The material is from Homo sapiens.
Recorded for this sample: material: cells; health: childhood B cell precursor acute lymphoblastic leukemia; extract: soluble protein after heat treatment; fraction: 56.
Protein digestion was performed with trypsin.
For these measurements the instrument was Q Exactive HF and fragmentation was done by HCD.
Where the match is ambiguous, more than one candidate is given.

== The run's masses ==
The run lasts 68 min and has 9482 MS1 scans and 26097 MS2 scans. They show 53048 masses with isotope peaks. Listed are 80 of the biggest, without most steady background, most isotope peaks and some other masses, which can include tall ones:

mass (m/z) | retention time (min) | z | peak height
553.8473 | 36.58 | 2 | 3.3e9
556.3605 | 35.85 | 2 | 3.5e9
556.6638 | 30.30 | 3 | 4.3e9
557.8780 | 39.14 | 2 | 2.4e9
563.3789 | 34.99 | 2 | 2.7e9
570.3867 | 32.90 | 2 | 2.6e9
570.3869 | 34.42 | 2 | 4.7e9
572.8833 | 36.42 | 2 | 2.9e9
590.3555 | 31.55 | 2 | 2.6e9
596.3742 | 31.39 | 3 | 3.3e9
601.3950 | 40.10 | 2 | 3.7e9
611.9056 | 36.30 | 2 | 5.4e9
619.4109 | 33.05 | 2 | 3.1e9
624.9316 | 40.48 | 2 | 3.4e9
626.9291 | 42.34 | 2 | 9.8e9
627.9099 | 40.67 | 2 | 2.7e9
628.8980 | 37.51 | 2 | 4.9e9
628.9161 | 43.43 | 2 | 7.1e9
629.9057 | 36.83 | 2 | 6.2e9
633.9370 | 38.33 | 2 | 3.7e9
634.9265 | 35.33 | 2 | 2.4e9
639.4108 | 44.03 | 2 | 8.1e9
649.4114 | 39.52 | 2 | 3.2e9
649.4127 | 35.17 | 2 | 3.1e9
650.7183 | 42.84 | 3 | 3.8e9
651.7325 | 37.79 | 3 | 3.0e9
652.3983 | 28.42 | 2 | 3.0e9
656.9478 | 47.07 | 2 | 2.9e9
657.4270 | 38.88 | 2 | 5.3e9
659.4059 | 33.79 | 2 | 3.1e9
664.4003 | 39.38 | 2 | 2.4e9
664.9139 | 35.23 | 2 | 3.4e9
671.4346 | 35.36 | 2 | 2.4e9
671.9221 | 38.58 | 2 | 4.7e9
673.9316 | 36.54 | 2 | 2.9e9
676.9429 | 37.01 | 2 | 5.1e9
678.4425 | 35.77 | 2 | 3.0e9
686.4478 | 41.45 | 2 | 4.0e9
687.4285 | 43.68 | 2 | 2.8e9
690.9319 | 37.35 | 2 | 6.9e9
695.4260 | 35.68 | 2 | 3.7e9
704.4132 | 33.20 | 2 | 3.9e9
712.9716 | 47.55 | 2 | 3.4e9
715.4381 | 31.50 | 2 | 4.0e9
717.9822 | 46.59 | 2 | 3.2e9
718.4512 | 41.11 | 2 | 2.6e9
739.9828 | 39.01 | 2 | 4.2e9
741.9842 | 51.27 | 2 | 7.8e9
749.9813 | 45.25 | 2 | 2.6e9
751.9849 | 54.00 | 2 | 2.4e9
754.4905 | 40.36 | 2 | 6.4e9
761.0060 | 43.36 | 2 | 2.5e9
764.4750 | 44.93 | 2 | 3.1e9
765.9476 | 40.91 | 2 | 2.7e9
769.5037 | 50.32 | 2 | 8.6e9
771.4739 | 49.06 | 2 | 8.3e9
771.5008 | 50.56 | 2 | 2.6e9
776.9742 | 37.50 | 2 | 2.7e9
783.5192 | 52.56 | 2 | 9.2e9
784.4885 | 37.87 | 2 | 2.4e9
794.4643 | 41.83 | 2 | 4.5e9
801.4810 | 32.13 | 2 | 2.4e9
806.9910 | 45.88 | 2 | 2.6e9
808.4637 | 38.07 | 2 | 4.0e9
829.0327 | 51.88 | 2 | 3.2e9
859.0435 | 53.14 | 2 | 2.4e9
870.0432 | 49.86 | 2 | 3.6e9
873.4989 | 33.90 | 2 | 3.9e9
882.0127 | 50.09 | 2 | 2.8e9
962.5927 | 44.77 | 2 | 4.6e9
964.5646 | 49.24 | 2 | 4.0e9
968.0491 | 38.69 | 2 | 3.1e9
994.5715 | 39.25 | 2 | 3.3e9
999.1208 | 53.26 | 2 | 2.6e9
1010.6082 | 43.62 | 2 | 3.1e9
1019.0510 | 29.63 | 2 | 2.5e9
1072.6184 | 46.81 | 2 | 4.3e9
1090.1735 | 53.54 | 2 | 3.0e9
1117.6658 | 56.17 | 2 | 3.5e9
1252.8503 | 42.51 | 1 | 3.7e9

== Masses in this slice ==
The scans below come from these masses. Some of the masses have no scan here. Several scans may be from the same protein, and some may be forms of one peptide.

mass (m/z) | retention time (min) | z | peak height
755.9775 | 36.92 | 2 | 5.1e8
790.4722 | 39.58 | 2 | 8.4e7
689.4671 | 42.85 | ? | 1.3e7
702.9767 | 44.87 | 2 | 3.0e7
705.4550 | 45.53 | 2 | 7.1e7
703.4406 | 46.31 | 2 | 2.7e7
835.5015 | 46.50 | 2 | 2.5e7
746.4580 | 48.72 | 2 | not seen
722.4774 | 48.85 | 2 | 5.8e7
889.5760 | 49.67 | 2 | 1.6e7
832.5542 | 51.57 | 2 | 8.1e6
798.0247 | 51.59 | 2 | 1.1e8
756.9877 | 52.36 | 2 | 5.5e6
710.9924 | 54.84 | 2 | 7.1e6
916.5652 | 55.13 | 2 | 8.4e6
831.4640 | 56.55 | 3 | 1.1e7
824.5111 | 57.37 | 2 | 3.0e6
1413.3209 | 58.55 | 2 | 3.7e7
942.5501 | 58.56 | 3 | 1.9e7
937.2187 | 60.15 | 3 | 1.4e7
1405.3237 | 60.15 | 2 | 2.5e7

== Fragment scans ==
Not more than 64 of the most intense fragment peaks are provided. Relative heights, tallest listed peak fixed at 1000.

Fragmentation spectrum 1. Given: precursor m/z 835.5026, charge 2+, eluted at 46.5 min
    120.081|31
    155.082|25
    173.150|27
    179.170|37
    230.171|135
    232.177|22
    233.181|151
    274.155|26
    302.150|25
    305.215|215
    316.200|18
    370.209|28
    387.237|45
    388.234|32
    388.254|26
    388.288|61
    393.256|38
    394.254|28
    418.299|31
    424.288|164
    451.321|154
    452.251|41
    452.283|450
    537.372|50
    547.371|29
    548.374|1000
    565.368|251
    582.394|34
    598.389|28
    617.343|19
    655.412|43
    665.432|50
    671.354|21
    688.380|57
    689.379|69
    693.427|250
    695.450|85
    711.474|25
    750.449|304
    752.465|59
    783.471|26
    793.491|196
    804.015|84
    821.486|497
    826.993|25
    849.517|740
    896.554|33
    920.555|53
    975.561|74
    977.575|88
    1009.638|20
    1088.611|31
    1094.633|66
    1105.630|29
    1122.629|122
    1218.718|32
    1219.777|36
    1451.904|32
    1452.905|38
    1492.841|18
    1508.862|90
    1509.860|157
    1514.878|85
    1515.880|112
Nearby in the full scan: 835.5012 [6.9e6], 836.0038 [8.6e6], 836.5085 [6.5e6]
Assignment: (tmtpro)-FLQGAPGFPK(tmtpro)
Confidence: 99%
Source protein: Cytochrome c oxidase assembly factor 7 (COA7, Q96BR5)
Fragment ions:
548.374  y2+
849.517  y5+
821.486  b5+
452.283  b1+
750.449  b4+
565.368  b2+
693.427  b3+
305.215  whole tag
793.491  a5+
424.288  a1+
451.321  y1+
1122.629  b8+
977.575  y7+
975.561  b7+
1094.633  a8+
752.465  y4+
920.555  y6+
665.432  a3+
537.372  a2+
1218.718  y9+
1088.611  y8-NH3+
120.081  immonium F
1105.630  y8+
370.209  int. LQGA
302.150  int. PGF
155.082  int. PG
826.993  parent-NH3++

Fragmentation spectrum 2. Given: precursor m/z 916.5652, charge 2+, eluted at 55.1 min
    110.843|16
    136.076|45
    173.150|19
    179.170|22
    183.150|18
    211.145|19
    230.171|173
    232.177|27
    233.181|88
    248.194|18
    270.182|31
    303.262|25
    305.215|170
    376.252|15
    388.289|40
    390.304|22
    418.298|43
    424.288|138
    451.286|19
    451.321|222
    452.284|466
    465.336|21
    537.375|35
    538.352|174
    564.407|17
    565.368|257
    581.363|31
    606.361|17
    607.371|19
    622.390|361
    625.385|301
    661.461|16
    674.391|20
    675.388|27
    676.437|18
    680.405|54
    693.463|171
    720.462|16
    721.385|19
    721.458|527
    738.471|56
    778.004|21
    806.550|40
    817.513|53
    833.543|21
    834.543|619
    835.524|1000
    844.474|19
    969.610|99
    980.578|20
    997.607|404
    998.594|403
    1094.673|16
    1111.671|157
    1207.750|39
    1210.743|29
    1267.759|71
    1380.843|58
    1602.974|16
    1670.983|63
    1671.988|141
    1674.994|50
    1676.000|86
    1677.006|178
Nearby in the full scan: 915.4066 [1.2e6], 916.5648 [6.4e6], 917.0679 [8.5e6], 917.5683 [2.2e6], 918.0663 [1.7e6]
Assignment: (tmtpro)-FLGVLYPLSSK(tmtpro)
Confidence: 99%
Source protein: S-geranylgeranyl-glutathione receptor P2RY8 (P2RY8, Q86VZ1)
Fragment ions:
835.524  y5+
834.543  b5+
721.458  b4+
452.284  b1+
997.607  b6+
998.594  y6+
622.390  b3+
625.385  y3+
565.368  b2+
451.321  y1+
538.352  y2+
693.463  a4+
305.215  whole tag
1111.671  y7+
424.288  a1+
969.610  a6+
1267.759  y9+
1380.843  y10+
738.471  y4+
817.513  y5-H2O+
136.076  immonium Y
806.550  a5+
1207.750  b8+
537.375  a2+
270.182  int. LGV
1210.743  y8+
980.578  y6-H2O+
607.371  y3-H2O+
211.145  int. PL
183.150  int. PL-CO
720.462  y4-H2O+

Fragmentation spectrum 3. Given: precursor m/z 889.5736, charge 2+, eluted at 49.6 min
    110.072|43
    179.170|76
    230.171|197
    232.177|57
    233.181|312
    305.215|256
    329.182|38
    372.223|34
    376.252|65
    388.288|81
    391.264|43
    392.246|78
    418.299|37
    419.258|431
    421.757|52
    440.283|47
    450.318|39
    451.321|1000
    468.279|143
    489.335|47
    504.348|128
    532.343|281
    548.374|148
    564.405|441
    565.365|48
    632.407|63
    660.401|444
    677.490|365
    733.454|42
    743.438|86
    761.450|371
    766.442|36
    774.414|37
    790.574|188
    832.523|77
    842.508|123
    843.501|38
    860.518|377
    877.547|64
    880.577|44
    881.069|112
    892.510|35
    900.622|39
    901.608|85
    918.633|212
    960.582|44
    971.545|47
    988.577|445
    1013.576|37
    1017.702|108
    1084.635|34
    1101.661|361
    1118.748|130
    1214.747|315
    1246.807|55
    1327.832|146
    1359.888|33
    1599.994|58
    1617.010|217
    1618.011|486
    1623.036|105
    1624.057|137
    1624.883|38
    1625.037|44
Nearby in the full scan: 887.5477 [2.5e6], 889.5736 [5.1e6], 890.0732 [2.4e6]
Assignment: (tmtpro)-NLQTVQLLIK(tmtpro)
Confidence: 99%
Source protein: Spectrin beta chain, non-erythrocytic 1 (SPTBN1, Q01082)
Fragment ions:
451.321  y1+
988.577  b6+
660.401  b3+
564.405  y2+
419.258  b1+
860.518  b5+
761.450  b4+
677.490  y3+
1101.661  b7+
1214.747  b8+
532.343  b2+
305.215  whole tag
918.633  y5+
790.574  y4+
1327.832  b9+
1118.748  y7+
504.348  a2+
842.508  b5-H2O+
881.069  parent-NH3++
1017.702  y6+
743.438  b4-H2O+
901.608  y5-NH3+
832.523  a5+
632.407  a3+
1246.807  y8+
971.545  b6-NH3+
880.577  parent-H2O++
960.582  a6+
391.264  a1+
733.454  a4+
329.182  int. QTV
1084.635  b7-NH3+
1359.888  y9+

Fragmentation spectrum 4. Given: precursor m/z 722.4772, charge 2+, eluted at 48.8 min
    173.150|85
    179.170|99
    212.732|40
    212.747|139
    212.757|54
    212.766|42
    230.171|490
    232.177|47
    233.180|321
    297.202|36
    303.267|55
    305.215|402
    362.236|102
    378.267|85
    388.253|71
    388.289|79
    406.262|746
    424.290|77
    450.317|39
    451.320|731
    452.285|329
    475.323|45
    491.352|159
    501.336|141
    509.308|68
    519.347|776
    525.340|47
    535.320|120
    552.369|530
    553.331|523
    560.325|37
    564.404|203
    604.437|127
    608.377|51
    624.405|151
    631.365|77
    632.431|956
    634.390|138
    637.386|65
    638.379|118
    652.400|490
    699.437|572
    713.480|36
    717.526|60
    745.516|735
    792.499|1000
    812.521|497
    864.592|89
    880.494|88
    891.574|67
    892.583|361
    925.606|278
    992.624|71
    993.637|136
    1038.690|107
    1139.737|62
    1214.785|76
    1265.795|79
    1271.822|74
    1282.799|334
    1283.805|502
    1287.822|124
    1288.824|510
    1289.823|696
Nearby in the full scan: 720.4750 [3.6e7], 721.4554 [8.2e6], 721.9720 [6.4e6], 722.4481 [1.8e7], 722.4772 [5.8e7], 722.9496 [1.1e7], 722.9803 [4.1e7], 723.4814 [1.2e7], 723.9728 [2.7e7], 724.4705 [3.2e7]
Assignment: (tmtpro)-TIILFTK(tmtpro)
Confidence: 99%
Source protein: Importin-11 (IPO11, Q9UI26)
Fragment ions:
632.431  b3+
519.347  b2+
406.262  b1+
745.516  b4+
451.320  y1+
699.437  y3+
552.369  y2+
812.521  y4+
305.215  whole tag
892.583  b5+
925.606  y5+
491.352  a2+
501.336  b2-H2O+
993.637  b6+
604.437  a3+
1038.690  y6+
864.592  a5+
378.267  a1+
717.526  a4+

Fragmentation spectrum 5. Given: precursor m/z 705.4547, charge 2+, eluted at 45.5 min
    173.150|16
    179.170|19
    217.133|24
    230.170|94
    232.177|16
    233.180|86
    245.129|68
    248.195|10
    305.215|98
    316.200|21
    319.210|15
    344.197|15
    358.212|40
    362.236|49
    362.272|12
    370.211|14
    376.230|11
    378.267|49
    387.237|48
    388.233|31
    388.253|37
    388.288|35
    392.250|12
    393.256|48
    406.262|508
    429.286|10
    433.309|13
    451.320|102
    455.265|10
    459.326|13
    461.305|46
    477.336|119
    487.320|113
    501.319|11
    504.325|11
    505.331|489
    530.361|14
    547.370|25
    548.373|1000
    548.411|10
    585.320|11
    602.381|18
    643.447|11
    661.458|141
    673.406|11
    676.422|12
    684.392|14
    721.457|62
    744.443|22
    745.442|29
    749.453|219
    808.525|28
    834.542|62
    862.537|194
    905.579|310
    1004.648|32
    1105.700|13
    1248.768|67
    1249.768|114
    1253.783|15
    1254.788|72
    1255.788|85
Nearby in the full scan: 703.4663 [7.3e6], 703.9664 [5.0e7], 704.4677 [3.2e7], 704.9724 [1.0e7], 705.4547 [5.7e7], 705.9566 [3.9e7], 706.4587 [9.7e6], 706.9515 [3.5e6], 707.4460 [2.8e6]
Assignment: (tmtpro)-TVPFLPK(tmtpro)
Confidence: 99%
Source protein: Dysbindin (DTNBP1, Q96EV8)
Fragment ions:
548.373  y2+
406.262  b1+
505.331  b2+
905.579  y5+
749.453  b4+
862.537  b5+
661.458  y3+
477.336  a2+
487.320  b2-H2O+
451.320  y1+
305.215  whole tag
245.129  int. PF
721.457  a4+
834.542  a5+
378.267  a1+
358.212  int. PFL
1004.648  y6+
808.525  y4+
217.133  int. PF-CO
602.381  b3+
344.197  int. VPF
530.361  y2-H2O+
433.309  y1-H2O+
643.447  y3-H2O+
455.265  int. PFLP

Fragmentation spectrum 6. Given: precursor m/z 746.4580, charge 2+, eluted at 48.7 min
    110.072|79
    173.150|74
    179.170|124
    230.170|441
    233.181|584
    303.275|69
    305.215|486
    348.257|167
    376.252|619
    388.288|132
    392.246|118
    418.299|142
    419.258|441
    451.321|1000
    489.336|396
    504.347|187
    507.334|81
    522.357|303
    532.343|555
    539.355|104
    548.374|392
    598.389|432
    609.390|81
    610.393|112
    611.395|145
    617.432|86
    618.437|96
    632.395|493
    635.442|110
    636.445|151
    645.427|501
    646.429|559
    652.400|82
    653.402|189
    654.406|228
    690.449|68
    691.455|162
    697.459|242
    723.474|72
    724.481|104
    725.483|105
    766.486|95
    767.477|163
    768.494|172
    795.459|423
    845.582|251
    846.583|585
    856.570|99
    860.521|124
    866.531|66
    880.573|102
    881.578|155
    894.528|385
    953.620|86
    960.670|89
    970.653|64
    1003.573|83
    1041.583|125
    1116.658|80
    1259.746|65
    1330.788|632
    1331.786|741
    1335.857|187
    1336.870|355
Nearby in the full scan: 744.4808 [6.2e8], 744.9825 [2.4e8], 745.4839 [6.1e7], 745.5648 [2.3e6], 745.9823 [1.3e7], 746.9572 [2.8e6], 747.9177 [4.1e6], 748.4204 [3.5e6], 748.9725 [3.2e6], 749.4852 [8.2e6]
Assignment: (tmtpro)-ALE(me)YVFK(tmtpro)
Confidence: 90%
Source protein: Dedicator of cytokinesis protein 2 (DOCK2, Q92608)
Fragment ions:
451.321  y1+
376.252  b1+
632.395  b3+
305.215  whole tag
598.389  y2+
795.459  b4+
489.336  b2+
894.528  b5+
697.459  y3+
348.257  a1+
860.521  y4+
1003.573  y5+
1116.658  y6+
866.531  a5+

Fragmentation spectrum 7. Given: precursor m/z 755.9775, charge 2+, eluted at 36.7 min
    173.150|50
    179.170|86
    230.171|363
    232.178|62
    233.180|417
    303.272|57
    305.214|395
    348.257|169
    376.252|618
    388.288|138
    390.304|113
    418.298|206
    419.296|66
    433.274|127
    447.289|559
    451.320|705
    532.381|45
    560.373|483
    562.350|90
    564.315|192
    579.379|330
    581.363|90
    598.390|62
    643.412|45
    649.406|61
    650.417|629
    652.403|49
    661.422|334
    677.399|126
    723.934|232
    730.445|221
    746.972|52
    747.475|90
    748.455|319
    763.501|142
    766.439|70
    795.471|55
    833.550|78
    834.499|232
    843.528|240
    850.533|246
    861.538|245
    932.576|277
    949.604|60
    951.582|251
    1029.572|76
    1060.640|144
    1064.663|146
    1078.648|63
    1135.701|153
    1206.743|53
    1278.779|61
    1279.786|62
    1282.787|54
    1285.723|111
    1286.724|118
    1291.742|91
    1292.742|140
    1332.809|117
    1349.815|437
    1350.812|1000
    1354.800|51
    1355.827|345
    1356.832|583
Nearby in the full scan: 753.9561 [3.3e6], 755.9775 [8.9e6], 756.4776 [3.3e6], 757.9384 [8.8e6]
Assignment: (tmtpro)-AALTSIAQK(tmtpro)
Confidence: 99%
Source protein: Cytosolic Fe-S cluster assembly factor NUBP2 (NUBP2, Q9Y5Y2)
Fragment ions:
451.320  y1+
650.417  y3+
376.252  b1+
447.289  b2+
560.373  b3+
305.214  whole tag
661.422  b4+
579.379  y2+
748.455  b5+
932.576  b7+
951.582  y6+
850.533  y5+
861.538  b6+
843.528  b6-H2O+
730.445  b5-H2O+
348.257  a1+
1135.701  y8+
1064.663  y7+
1060.640  b8+
763.501  y4+
562.350  y2-NH3+
747.475  parent-H2O++ M+1
419.296  a2+
746.972  parent-H2O++
532.381  a3+
643.412  b4-H2O+

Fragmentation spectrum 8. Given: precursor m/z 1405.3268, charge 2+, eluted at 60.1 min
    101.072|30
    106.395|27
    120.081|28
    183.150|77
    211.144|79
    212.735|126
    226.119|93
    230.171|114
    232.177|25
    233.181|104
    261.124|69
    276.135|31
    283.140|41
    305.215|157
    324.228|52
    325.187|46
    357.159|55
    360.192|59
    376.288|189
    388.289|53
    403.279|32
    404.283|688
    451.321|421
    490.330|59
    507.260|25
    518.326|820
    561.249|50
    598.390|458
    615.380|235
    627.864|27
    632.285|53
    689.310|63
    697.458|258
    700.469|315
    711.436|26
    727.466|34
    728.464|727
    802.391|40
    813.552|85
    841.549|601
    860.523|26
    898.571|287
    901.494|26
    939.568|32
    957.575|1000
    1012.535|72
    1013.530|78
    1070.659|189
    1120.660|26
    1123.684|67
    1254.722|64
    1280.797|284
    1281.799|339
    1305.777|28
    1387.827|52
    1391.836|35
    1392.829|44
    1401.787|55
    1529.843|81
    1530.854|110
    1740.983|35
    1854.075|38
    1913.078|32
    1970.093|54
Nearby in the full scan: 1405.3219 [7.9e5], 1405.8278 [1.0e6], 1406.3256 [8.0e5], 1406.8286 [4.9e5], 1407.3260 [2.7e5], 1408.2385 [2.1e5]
Assignment: (tmtpro)-VNPILGPQMFQPILPYVFK(tmtpro)
Confidence: 99%
Source protein: Importin-11 (IPO11, Q9UI26)
Fragment ions:
957.575  y5+
518.326  b2+
728.464  b4+
404.283  b1+
841.549  b5+
598.390  y2+
451.321  y1+
1281.799  y8+ M+1
700.469  a4+
898.571  b6+
1280.797  y8+
697.458  y3+
615.380  b3+
1070.659  y6+
376.288  a1+
305.215  whole tag
1530.854  b11+ M+1
226.119  int. PQ
813.552  a5+
1529.843  b11+
211.144  int. PI
183.150  int. PI-CO
261.124  int. PY
1123.684  b8+
1254.722  b9+
360.192  int. PYV
490.330  a2+
1401.787  b10+
357.159  int. PQM
632.285  int. PQMFQ
324.228  int. PIL
325.187  int. NPI
1392.829  y9-NH3+ M+1
283.140  int. GPQ
1391.836  y9-NH3+
276.135  int. FQ
101.072  immonium Q
120.081  immonium F
860.523  y4+
711.436  b4-NH3+
507.260  int. PYVF

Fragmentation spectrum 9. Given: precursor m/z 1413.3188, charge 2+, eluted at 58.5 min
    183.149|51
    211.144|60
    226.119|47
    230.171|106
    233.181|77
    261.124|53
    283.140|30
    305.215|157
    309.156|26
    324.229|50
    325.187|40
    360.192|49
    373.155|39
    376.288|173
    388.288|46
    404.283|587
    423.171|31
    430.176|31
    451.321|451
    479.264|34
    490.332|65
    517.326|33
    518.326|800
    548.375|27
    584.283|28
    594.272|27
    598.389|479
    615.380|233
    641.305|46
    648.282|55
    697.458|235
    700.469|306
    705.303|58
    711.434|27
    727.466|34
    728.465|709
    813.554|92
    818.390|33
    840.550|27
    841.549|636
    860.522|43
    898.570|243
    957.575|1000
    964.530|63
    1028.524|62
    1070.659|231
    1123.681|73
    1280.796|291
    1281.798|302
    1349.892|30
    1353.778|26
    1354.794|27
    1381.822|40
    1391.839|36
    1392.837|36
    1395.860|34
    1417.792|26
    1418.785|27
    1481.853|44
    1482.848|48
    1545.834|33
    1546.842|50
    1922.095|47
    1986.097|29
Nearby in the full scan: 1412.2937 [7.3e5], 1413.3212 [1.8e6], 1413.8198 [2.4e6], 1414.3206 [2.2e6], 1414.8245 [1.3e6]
Relative to scan 8, this peptide measures about 15.98 Da heavier. The peaks in common include scan 8's b8+, y1+, y2+, y3+, y4+, y5+, y6+ and y8+. Shifted by that mass: scan 8's b10+ to 1417.792, b11+ to 1545.834.
Assignment: (tmtpro)-VNPILGPQM(ox)FQPILPYVFK(tmtpro)
Confidence: 99%
Source protein: Importin-11 (IPO11, Q9UI26)
Fragment ions:
957.575  y5+
518.326  b2+
728.465  b4+
841.549  b5+
404.283  b1+
598.389  y2+
451.321  y1+
700.469  a4+
1281.798  y8+ M+1
1280.796  y8+
898.570  b6+
697.458  y3+
615.380  b3+
1070.659  y6+
376.288  a1+
305.215  whole tag
813.554  a5+
1123.681  b8+
490.332  a2+
211.144  int. PI
648.282  int. PQM(ox)FQ
261.124  int. PY
183.149  int. PI-CO
324.229  int. PIL
1546.842  b11+ M+1
360.192  int. PYV
1482.848  b11-CH4SO+ M+1
226.119  int. PQ
1481.853  b11-CH4SO+
860.522  y4+
325.187  int. NPI
373.155  int. PQM(ox)
1392.837  y9-NH3+ M+1
1391.839  y9-NH3+
1545.834  b11+
423.171  int. QM(ox)F
430.176  int. GPQM(ox)
283.140  int. GPQ
711.434  b4-NH3+
1418.785  b10+ M+1
1353.778  b10-CH4SO+
1417.792  b10+

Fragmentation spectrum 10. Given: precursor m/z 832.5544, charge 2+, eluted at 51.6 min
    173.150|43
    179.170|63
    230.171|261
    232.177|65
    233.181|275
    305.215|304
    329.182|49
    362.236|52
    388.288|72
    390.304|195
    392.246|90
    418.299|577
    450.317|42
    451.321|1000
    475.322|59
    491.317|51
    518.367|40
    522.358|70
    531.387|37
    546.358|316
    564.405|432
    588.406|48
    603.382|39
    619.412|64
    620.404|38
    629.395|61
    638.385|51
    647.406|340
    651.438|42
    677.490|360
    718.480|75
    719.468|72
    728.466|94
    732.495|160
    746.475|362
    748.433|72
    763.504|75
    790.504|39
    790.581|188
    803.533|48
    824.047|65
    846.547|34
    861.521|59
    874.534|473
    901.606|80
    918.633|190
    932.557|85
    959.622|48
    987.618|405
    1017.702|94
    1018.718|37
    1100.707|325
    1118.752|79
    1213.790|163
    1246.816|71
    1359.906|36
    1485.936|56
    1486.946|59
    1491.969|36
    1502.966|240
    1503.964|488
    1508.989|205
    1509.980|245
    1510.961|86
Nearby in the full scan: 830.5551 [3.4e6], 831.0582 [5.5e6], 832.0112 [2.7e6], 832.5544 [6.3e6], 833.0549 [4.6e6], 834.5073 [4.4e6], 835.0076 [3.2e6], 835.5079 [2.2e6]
Compared with scan 3, this peptide measures about 114.04 Da lighter. Shared peaks include scan 3's y1+, y2+, y3+, y4+, y5+, y6+, y7+ and y8+. Shifted by that mass: that scan's b2+ to 418.299 (b1+ here), b3+ to 546.358 (b2+ here), b4+ to 647.406 (b3+ here), b5+ to 746.475 (b4+ here), b6+ to 874.534 (b5+ here).
Assignment: (tmtpro)-LQTVQLLIK(tmtpro)
Confidence: 99%
Source protein: Spectrin beta chain, non-erythrocytic 1 (SPTBN1, Q01082)
Fragment ions:
451.321  y1+
418.299  b1+
874.534  b5+
564.405  y2+
987.618  b6+
746.475  b4+
677.490  y3+
647.406  b3+
1100.707  b7+
546.358  b2+
305.215  whole tag
390.304  a1+
918.633  y5+
790.581  y4+
1213.790  b8+
1017.702  y6+
728.466  b4-H2O+
901.606  y5-NH3+
1118.752  y7+
718.480  a4+
1246.816  y8+
824.047  parent-NH3++
619.412  a3+
629.395  b3-H2O+
329.182  int. QTV
959.622  a6+
518.367  a2+

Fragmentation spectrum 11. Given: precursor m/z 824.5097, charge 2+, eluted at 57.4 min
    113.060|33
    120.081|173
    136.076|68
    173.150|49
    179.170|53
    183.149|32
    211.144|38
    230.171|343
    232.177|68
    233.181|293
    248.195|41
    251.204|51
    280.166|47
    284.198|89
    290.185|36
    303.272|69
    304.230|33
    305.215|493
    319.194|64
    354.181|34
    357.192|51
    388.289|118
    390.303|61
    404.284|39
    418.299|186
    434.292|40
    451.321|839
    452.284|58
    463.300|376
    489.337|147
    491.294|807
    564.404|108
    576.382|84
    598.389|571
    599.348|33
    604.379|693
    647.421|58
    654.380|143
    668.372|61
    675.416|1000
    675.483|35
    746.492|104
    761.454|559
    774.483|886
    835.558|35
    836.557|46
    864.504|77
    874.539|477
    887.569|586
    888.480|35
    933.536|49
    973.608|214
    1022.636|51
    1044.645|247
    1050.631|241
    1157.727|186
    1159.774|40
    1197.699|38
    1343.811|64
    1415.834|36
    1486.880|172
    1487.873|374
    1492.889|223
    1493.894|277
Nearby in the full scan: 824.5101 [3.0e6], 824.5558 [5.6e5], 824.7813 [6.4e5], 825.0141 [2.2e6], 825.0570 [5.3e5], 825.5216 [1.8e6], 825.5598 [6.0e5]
Assignment: (tmtpro)-WLAVLYFK(tmtpro)
Confidence: 99%
Source protein: Importin-11 (IPO11, Q9UI26)
Fragment ions:
675.416  b3+
774.483  b4+
451.321  y1+
491.294  b1+
604.379  b2+
887.569  b5+
598.389  y2+
761.454  y3+
305.215  whole tag
874.539  y4+
463.300  a1+
1044.645  y6+
1050.631  b6+
973.608  y5+
1157.727  y7+
120.081  immonium F
746.492  a4+
284.198  int. LAV
576.382  a2+
136.076  immonium Y
647.421  a3+
1022.636  a6+
434.292  y1-NH3+
1197.699  b7+

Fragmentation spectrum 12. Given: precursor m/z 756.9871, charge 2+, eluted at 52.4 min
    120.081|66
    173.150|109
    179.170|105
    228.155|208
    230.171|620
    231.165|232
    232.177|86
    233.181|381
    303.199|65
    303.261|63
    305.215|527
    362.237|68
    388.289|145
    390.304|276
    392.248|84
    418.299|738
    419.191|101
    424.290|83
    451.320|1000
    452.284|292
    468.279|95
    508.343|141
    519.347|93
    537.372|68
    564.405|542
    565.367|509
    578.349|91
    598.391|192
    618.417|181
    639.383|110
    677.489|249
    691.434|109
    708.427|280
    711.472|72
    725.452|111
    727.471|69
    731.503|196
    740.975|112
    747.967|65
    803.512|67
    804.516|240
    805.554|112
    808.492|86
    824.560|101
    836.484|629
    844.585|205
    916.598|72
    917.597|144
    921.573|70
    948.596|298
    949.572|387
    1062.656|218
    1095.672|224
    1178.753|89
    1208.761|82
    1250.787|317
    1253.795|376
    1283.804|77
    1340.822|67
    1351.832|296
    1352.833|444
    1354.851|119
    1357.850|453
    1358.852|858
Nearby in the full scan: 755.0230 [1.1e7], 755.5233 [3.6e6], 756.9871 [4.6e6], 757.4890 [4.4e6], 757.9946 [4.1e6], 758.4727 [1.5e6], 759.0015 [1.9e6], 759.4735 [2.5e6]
Assignment: (tmtpro)-LFE(me)QILK(tmtpro)
Confidence: 90%
Source protein: Calcium/calmodulin-dependent protein kinase type 1 (CAMK1, Q14012) (or a close relative)
Fragment ions:
451.320  y1+
418.299  b1+
836.484  b4+
564.405  y2+
305.215  whole tag
565.367  b2+
949.572  b5+
708.427  b3+
390.304  a1+
677.489  y3+
1095.672  y6+
1062.656  b6+
805.554  y4+
419.191  int. FE(me)Q
808.492  a4+
921.573  a5+
537.372  a2+
120.081  immonium F

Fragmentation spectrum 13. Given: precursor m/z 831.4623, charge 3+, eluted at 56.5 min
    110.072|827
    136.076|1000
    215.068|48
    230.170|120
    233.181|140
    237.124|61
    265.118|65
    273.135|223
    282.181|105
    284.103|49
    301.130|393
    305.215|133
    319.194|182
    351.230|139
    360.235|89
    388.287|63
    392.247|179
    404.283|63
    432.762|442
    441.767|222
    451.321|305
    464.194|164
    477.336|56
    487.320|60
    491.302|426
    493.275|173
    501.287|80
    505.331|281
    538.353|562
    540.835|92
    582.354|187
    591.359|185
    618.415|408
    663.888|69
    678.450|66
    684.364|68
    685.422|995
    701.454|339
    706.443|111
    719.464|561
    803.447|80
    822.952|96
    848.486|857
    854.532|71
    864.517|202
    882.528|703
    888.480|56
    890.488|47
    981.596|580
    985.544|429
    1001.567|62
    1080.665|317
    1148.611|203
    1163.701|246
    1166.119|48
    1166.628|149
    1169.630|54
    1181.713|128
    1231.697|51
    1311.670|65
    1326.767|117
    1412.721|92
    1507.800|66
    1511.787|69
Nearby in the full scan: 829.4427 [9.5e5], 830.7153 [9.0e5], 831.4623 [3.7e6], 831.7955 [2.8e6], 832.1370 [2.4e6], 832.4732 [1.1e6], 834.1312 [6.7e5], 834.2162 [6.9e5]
Assignment: (tmtpro)-SIITYVVTYYHYFSK(tmtpro)
Confidence: 99%
Source protein: Spectrin beta chain, non-erythrocytic 1 (SPTBN1, Q01082)
Fragment ions:
136.076  immonium Y
685.422  y3+
848.486  y4+
110.072  immonium H
882.528  b5+
981.596  b6+
538.353  y2+
719.464  b4+
985.544  y5+
618.415  b3+
301.130  int. YH
701.454  b4-H2O+
1080.665  b7+
451.321  y1+
505.331  b2+
1163.701  b8-H2O+
273.135  int. YH-CO
1148.611  y6+
864.517  b5-H2O+
392.247  b1+
493.275  y5++
464.194  int. YYH
305.215  whole tag
1181.713  b8+
1326.767  b9-H2O+
822.952  b11++
1412.721  y8+
854.532  a5+
1511.787  y9+
265.118  int. TY
1311.670  y7+
237.124  int. TY-CO
487.320  b2-H2O+
477.336  a2+

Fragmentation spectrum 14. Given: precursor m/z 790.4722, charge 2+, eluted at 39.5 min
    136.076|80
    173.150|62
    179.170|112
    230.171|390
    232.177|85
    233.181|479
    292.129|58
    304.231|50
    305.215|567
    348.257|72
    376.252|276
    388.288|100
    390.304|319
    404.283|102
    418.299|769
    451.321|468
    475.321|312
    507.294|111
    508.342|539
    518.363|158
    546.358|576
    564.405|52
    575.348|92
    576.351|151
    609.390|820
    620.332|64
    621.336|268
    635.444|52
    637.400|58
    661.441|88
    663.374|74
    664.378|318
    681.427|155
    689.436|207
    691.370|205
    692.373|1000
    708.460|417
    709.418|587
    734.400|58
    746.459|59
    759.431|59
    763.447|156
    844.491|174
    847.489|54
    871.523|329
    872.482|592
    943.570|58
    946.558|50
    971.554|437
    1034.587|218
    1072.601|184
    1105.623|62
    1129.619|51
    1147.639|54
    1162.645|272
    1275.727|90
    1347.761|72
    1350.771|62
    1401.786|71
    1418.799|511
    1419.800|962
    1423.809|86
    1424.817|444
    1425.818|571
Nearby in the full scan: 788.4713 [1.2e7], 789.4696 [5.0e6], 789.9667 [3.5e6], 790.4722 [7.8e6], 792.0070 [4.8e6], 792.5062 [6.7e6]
Assignment: (tmtpro)-LGAYYVTGK(tmtpro)
Confidence: 99%
Source protein: Cytochrome c oxidase assembly factor 7 (COA7, Q96BR5)
Fragment ions:
609.390  y3+
418.299  b1+
872.482  b5+
709.418  b4+
546.358  b3+
305.215  whole tag
508.342  y2+
451.321  y1+
971.554  b6+
708.460  y4+
871.523  y5+
390.304  a1+
475.321  b2+
1162.645  y8+
1034.587  y6+
1072.601  b7+
844.491  a5+
518.363  a3+
681.427  a4+
136.076  immonium Y
1105.623  y7+
292.129  int. GAY
1129.619  b8+

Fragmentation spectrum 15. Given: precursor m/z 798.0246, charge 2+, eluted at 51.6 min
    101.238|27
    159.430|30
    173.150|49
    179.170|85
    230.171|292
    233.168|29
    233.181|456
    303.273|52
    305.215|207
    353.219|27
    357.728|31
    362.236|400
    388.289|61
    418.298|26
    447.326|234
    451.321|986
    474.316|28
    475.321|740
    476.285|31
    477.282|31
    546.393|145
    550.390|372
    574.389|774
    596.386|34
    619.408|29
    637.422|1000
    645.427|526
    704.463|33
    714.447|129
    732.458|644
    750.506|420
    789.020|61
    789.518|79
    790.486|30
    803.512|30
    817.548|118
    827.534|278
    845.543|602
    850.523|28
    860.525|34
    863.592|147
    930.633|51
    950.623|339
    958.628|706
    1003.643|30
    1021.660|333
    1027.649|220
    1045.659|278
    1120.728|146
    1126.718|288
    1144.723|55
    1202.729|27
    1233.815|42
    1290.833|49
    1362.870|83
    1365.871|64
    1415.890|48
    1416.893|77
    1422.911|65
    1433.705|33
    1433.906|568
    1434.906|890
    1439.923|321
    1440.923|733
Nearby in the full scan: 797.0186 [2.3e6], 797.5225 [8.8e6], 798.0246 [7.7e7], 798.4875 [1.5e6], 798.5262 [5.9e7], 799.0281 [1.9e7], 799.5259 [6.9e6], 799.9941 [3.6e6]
Assignment: (tmtpro)-GLVASLISVK(tmtpro)
Confidence: 99%
Source protein: Structural maintenance of chromosomes protein 2 (SMC2, O95347)
Fragment ions:
637.422  y3+
451.321  y1+
574.389  b3+
475.321  b2+
958.628  b7+
732.458  b5+
845.543  b6+
645.427  b4+
750.506  y4+
362.236  b1+
550.390  y2+
950.623  y6+
1021.660  y7+
1126.718  b9-H2O+
1045.659  b8+
827.534  b6-H2O+
447.326  a2+
1027.649  b8-H2O+
305.215  whole tag
863.592  y5+
1120.728  y8+
546.393  a3+
714.447  b5-H2O+
817.548  a6+
789.518  parent-NH3++
789.020  parent-H2O++
1144.723  b9+
930.633  a7+
1233.815  y9+
704.463  a5+
1003.643  y7-H2O+
619.408  y3-H2O+

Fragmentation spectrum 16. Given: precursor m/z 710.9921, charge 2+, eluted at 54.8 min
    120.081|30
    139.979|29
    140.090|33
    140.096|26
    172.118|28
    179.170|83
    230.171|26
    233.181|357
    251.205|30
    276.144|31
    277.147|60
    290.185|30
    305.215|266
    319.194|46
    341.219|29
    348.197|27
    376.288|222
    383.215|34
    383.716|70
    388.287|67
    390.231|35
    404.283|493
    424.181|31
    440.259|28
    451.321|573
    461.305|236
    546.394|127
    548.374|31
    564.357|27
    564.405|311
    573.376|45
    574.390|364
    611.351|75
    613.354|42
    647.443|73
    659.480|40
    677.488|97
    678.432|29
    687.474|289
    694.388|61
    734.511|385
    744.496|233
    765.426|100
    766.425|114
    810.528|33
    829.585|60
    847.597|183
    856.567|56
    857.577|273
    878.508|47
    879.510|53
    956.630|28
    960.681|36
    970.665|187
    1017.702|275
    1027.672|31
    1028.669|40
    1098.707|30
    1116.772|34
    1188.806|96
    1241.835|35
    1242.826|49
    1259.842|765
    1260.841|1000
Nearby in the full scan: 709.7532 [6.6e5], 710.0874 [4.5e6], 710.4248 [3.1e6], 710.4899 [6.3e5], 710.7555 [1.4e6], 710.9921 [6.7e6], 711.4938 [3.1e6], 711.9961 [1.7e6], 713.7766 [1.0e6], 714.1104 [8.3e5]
Assignment: (tmtpro)-VGLLGLLK(tmtpro)
Confidence: 99%
Source protein: Dedicator of cytokinesis protein 2 (DOCK2, Q92608)
Fragment ions:
451.321  y1+
404.283  b1+
734.511  y4+
574.390  b3+
564.405  y2+
687.474  b4+
1017.702  y7+
857.577  b6+
305.215  whole tag
461.305  b2+
744.496  b5+
376.288  a1+
970.665  b7+
847.597  y5+
546.394  a3+
677.488  y3+
829.585  a6+
659.480  y3-H2O+
960.681  y6+
341.219  int. GLLG

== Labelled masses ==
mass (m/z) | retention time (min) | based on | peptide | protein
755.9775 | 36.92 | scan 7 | (tmtpro)-AALTSIAQK(tmtpro) | NUBP2
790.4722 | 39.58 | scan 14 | (tmtpro)-LGAYYVTGK(tmtpro) | COA7
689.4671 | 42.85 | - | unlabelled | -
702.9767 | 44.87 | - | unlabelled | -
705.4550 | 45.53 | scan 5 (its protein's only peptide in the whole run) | (tmtpro)-TVPFLPK(tmtpro) | DTNBP1 (rests on one peptide)
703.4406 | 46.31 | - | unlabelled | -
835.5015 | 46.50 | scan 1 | (tmtpro)-FLQGAPGFPK(tmtpro) | COA7
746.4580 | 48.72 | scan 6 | (tmtpro)-ALE(me)YVFK(tmtpro) | DOCK2
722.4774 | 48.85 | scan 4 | (tmtpro)-TIILFTK(tmtpro) | IPO11
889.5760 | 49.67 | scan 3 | (tmtpro)-NLQTVQLLIK(tmtpro) | SPTBN1
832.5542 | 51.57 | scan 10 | (tmtpro)-LQTVQLLIK(tmtpro) | SPTBN1
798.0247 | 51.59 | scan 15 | (tmtpro)-GLVASLISVK(tmtpro) | SMC2
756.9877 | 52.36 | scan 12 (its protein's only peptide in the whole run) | (tmtpro)-LFE(me)QILK(tmtpro) | CAMK1 (or a close relative) (rests on one peptide)
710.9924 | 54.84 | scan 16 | (tmtpro)-VGLLGLLK(tmtpro) | DOCK2
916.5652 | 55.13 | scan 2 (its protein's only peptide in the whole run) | (tmtpro)-FLGVLYPLSSK(tmtpro) | P2RY8 (rests on one peptide)
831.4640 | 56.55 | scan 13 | (tmtpro)-SIITYVVTYYHYFSK(tmtpro) | SPTBN1
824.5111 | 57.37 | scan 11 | (tmtpro)-WLAVLYFK(tmtpro) | IPO11
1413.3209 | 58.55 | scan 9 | (tmtpro)-VNPILGPQM(ox)FQPILPYVFK(tmtpro) | IPO11
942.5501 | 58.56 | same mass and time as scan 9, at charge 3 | (tmtpro)-VNPILGPQM(ox)FQPILPYVFK(tmtpro) | IPO11
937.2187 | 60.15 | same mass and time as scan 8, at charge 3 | (tmtpro)-VNPILGPQMFQPILPYVFK(tmtpro) | IPO11
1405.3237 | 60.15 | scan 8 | (tmtpro)-VNPILGPQMFQPILPYVFK(tmtpro) | IPO11

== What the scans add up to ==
- Scans 1 and 14: 2 peptides of Cytochrome c oxidase assembly factor 7 (COA7, Q96BR5). These scans cover residues 74-82 and 157-166 of its 231 residues.
- Scans 3, 10 and 13: 3 peptides of Spectrin beta chain, non-erythrocytic 1 (SPTBN1, Q01082). These scans cover residues 265-279 and 1516-1525 of its 2364 residues.
- Scans 4, 8, 9 and 11: 3 peptides of Importin-11 (IPO11, Q9UI26). These scans cover residues 60-67, 269-275 and 758-776 of its 975 residues.
- Scans 6 and 16: 2 peptides of Dedicator of cytokinesis protein 2 (DOCK2, Q92608). These scans cover residues 615-622 and 739-745 of its 1830 residues.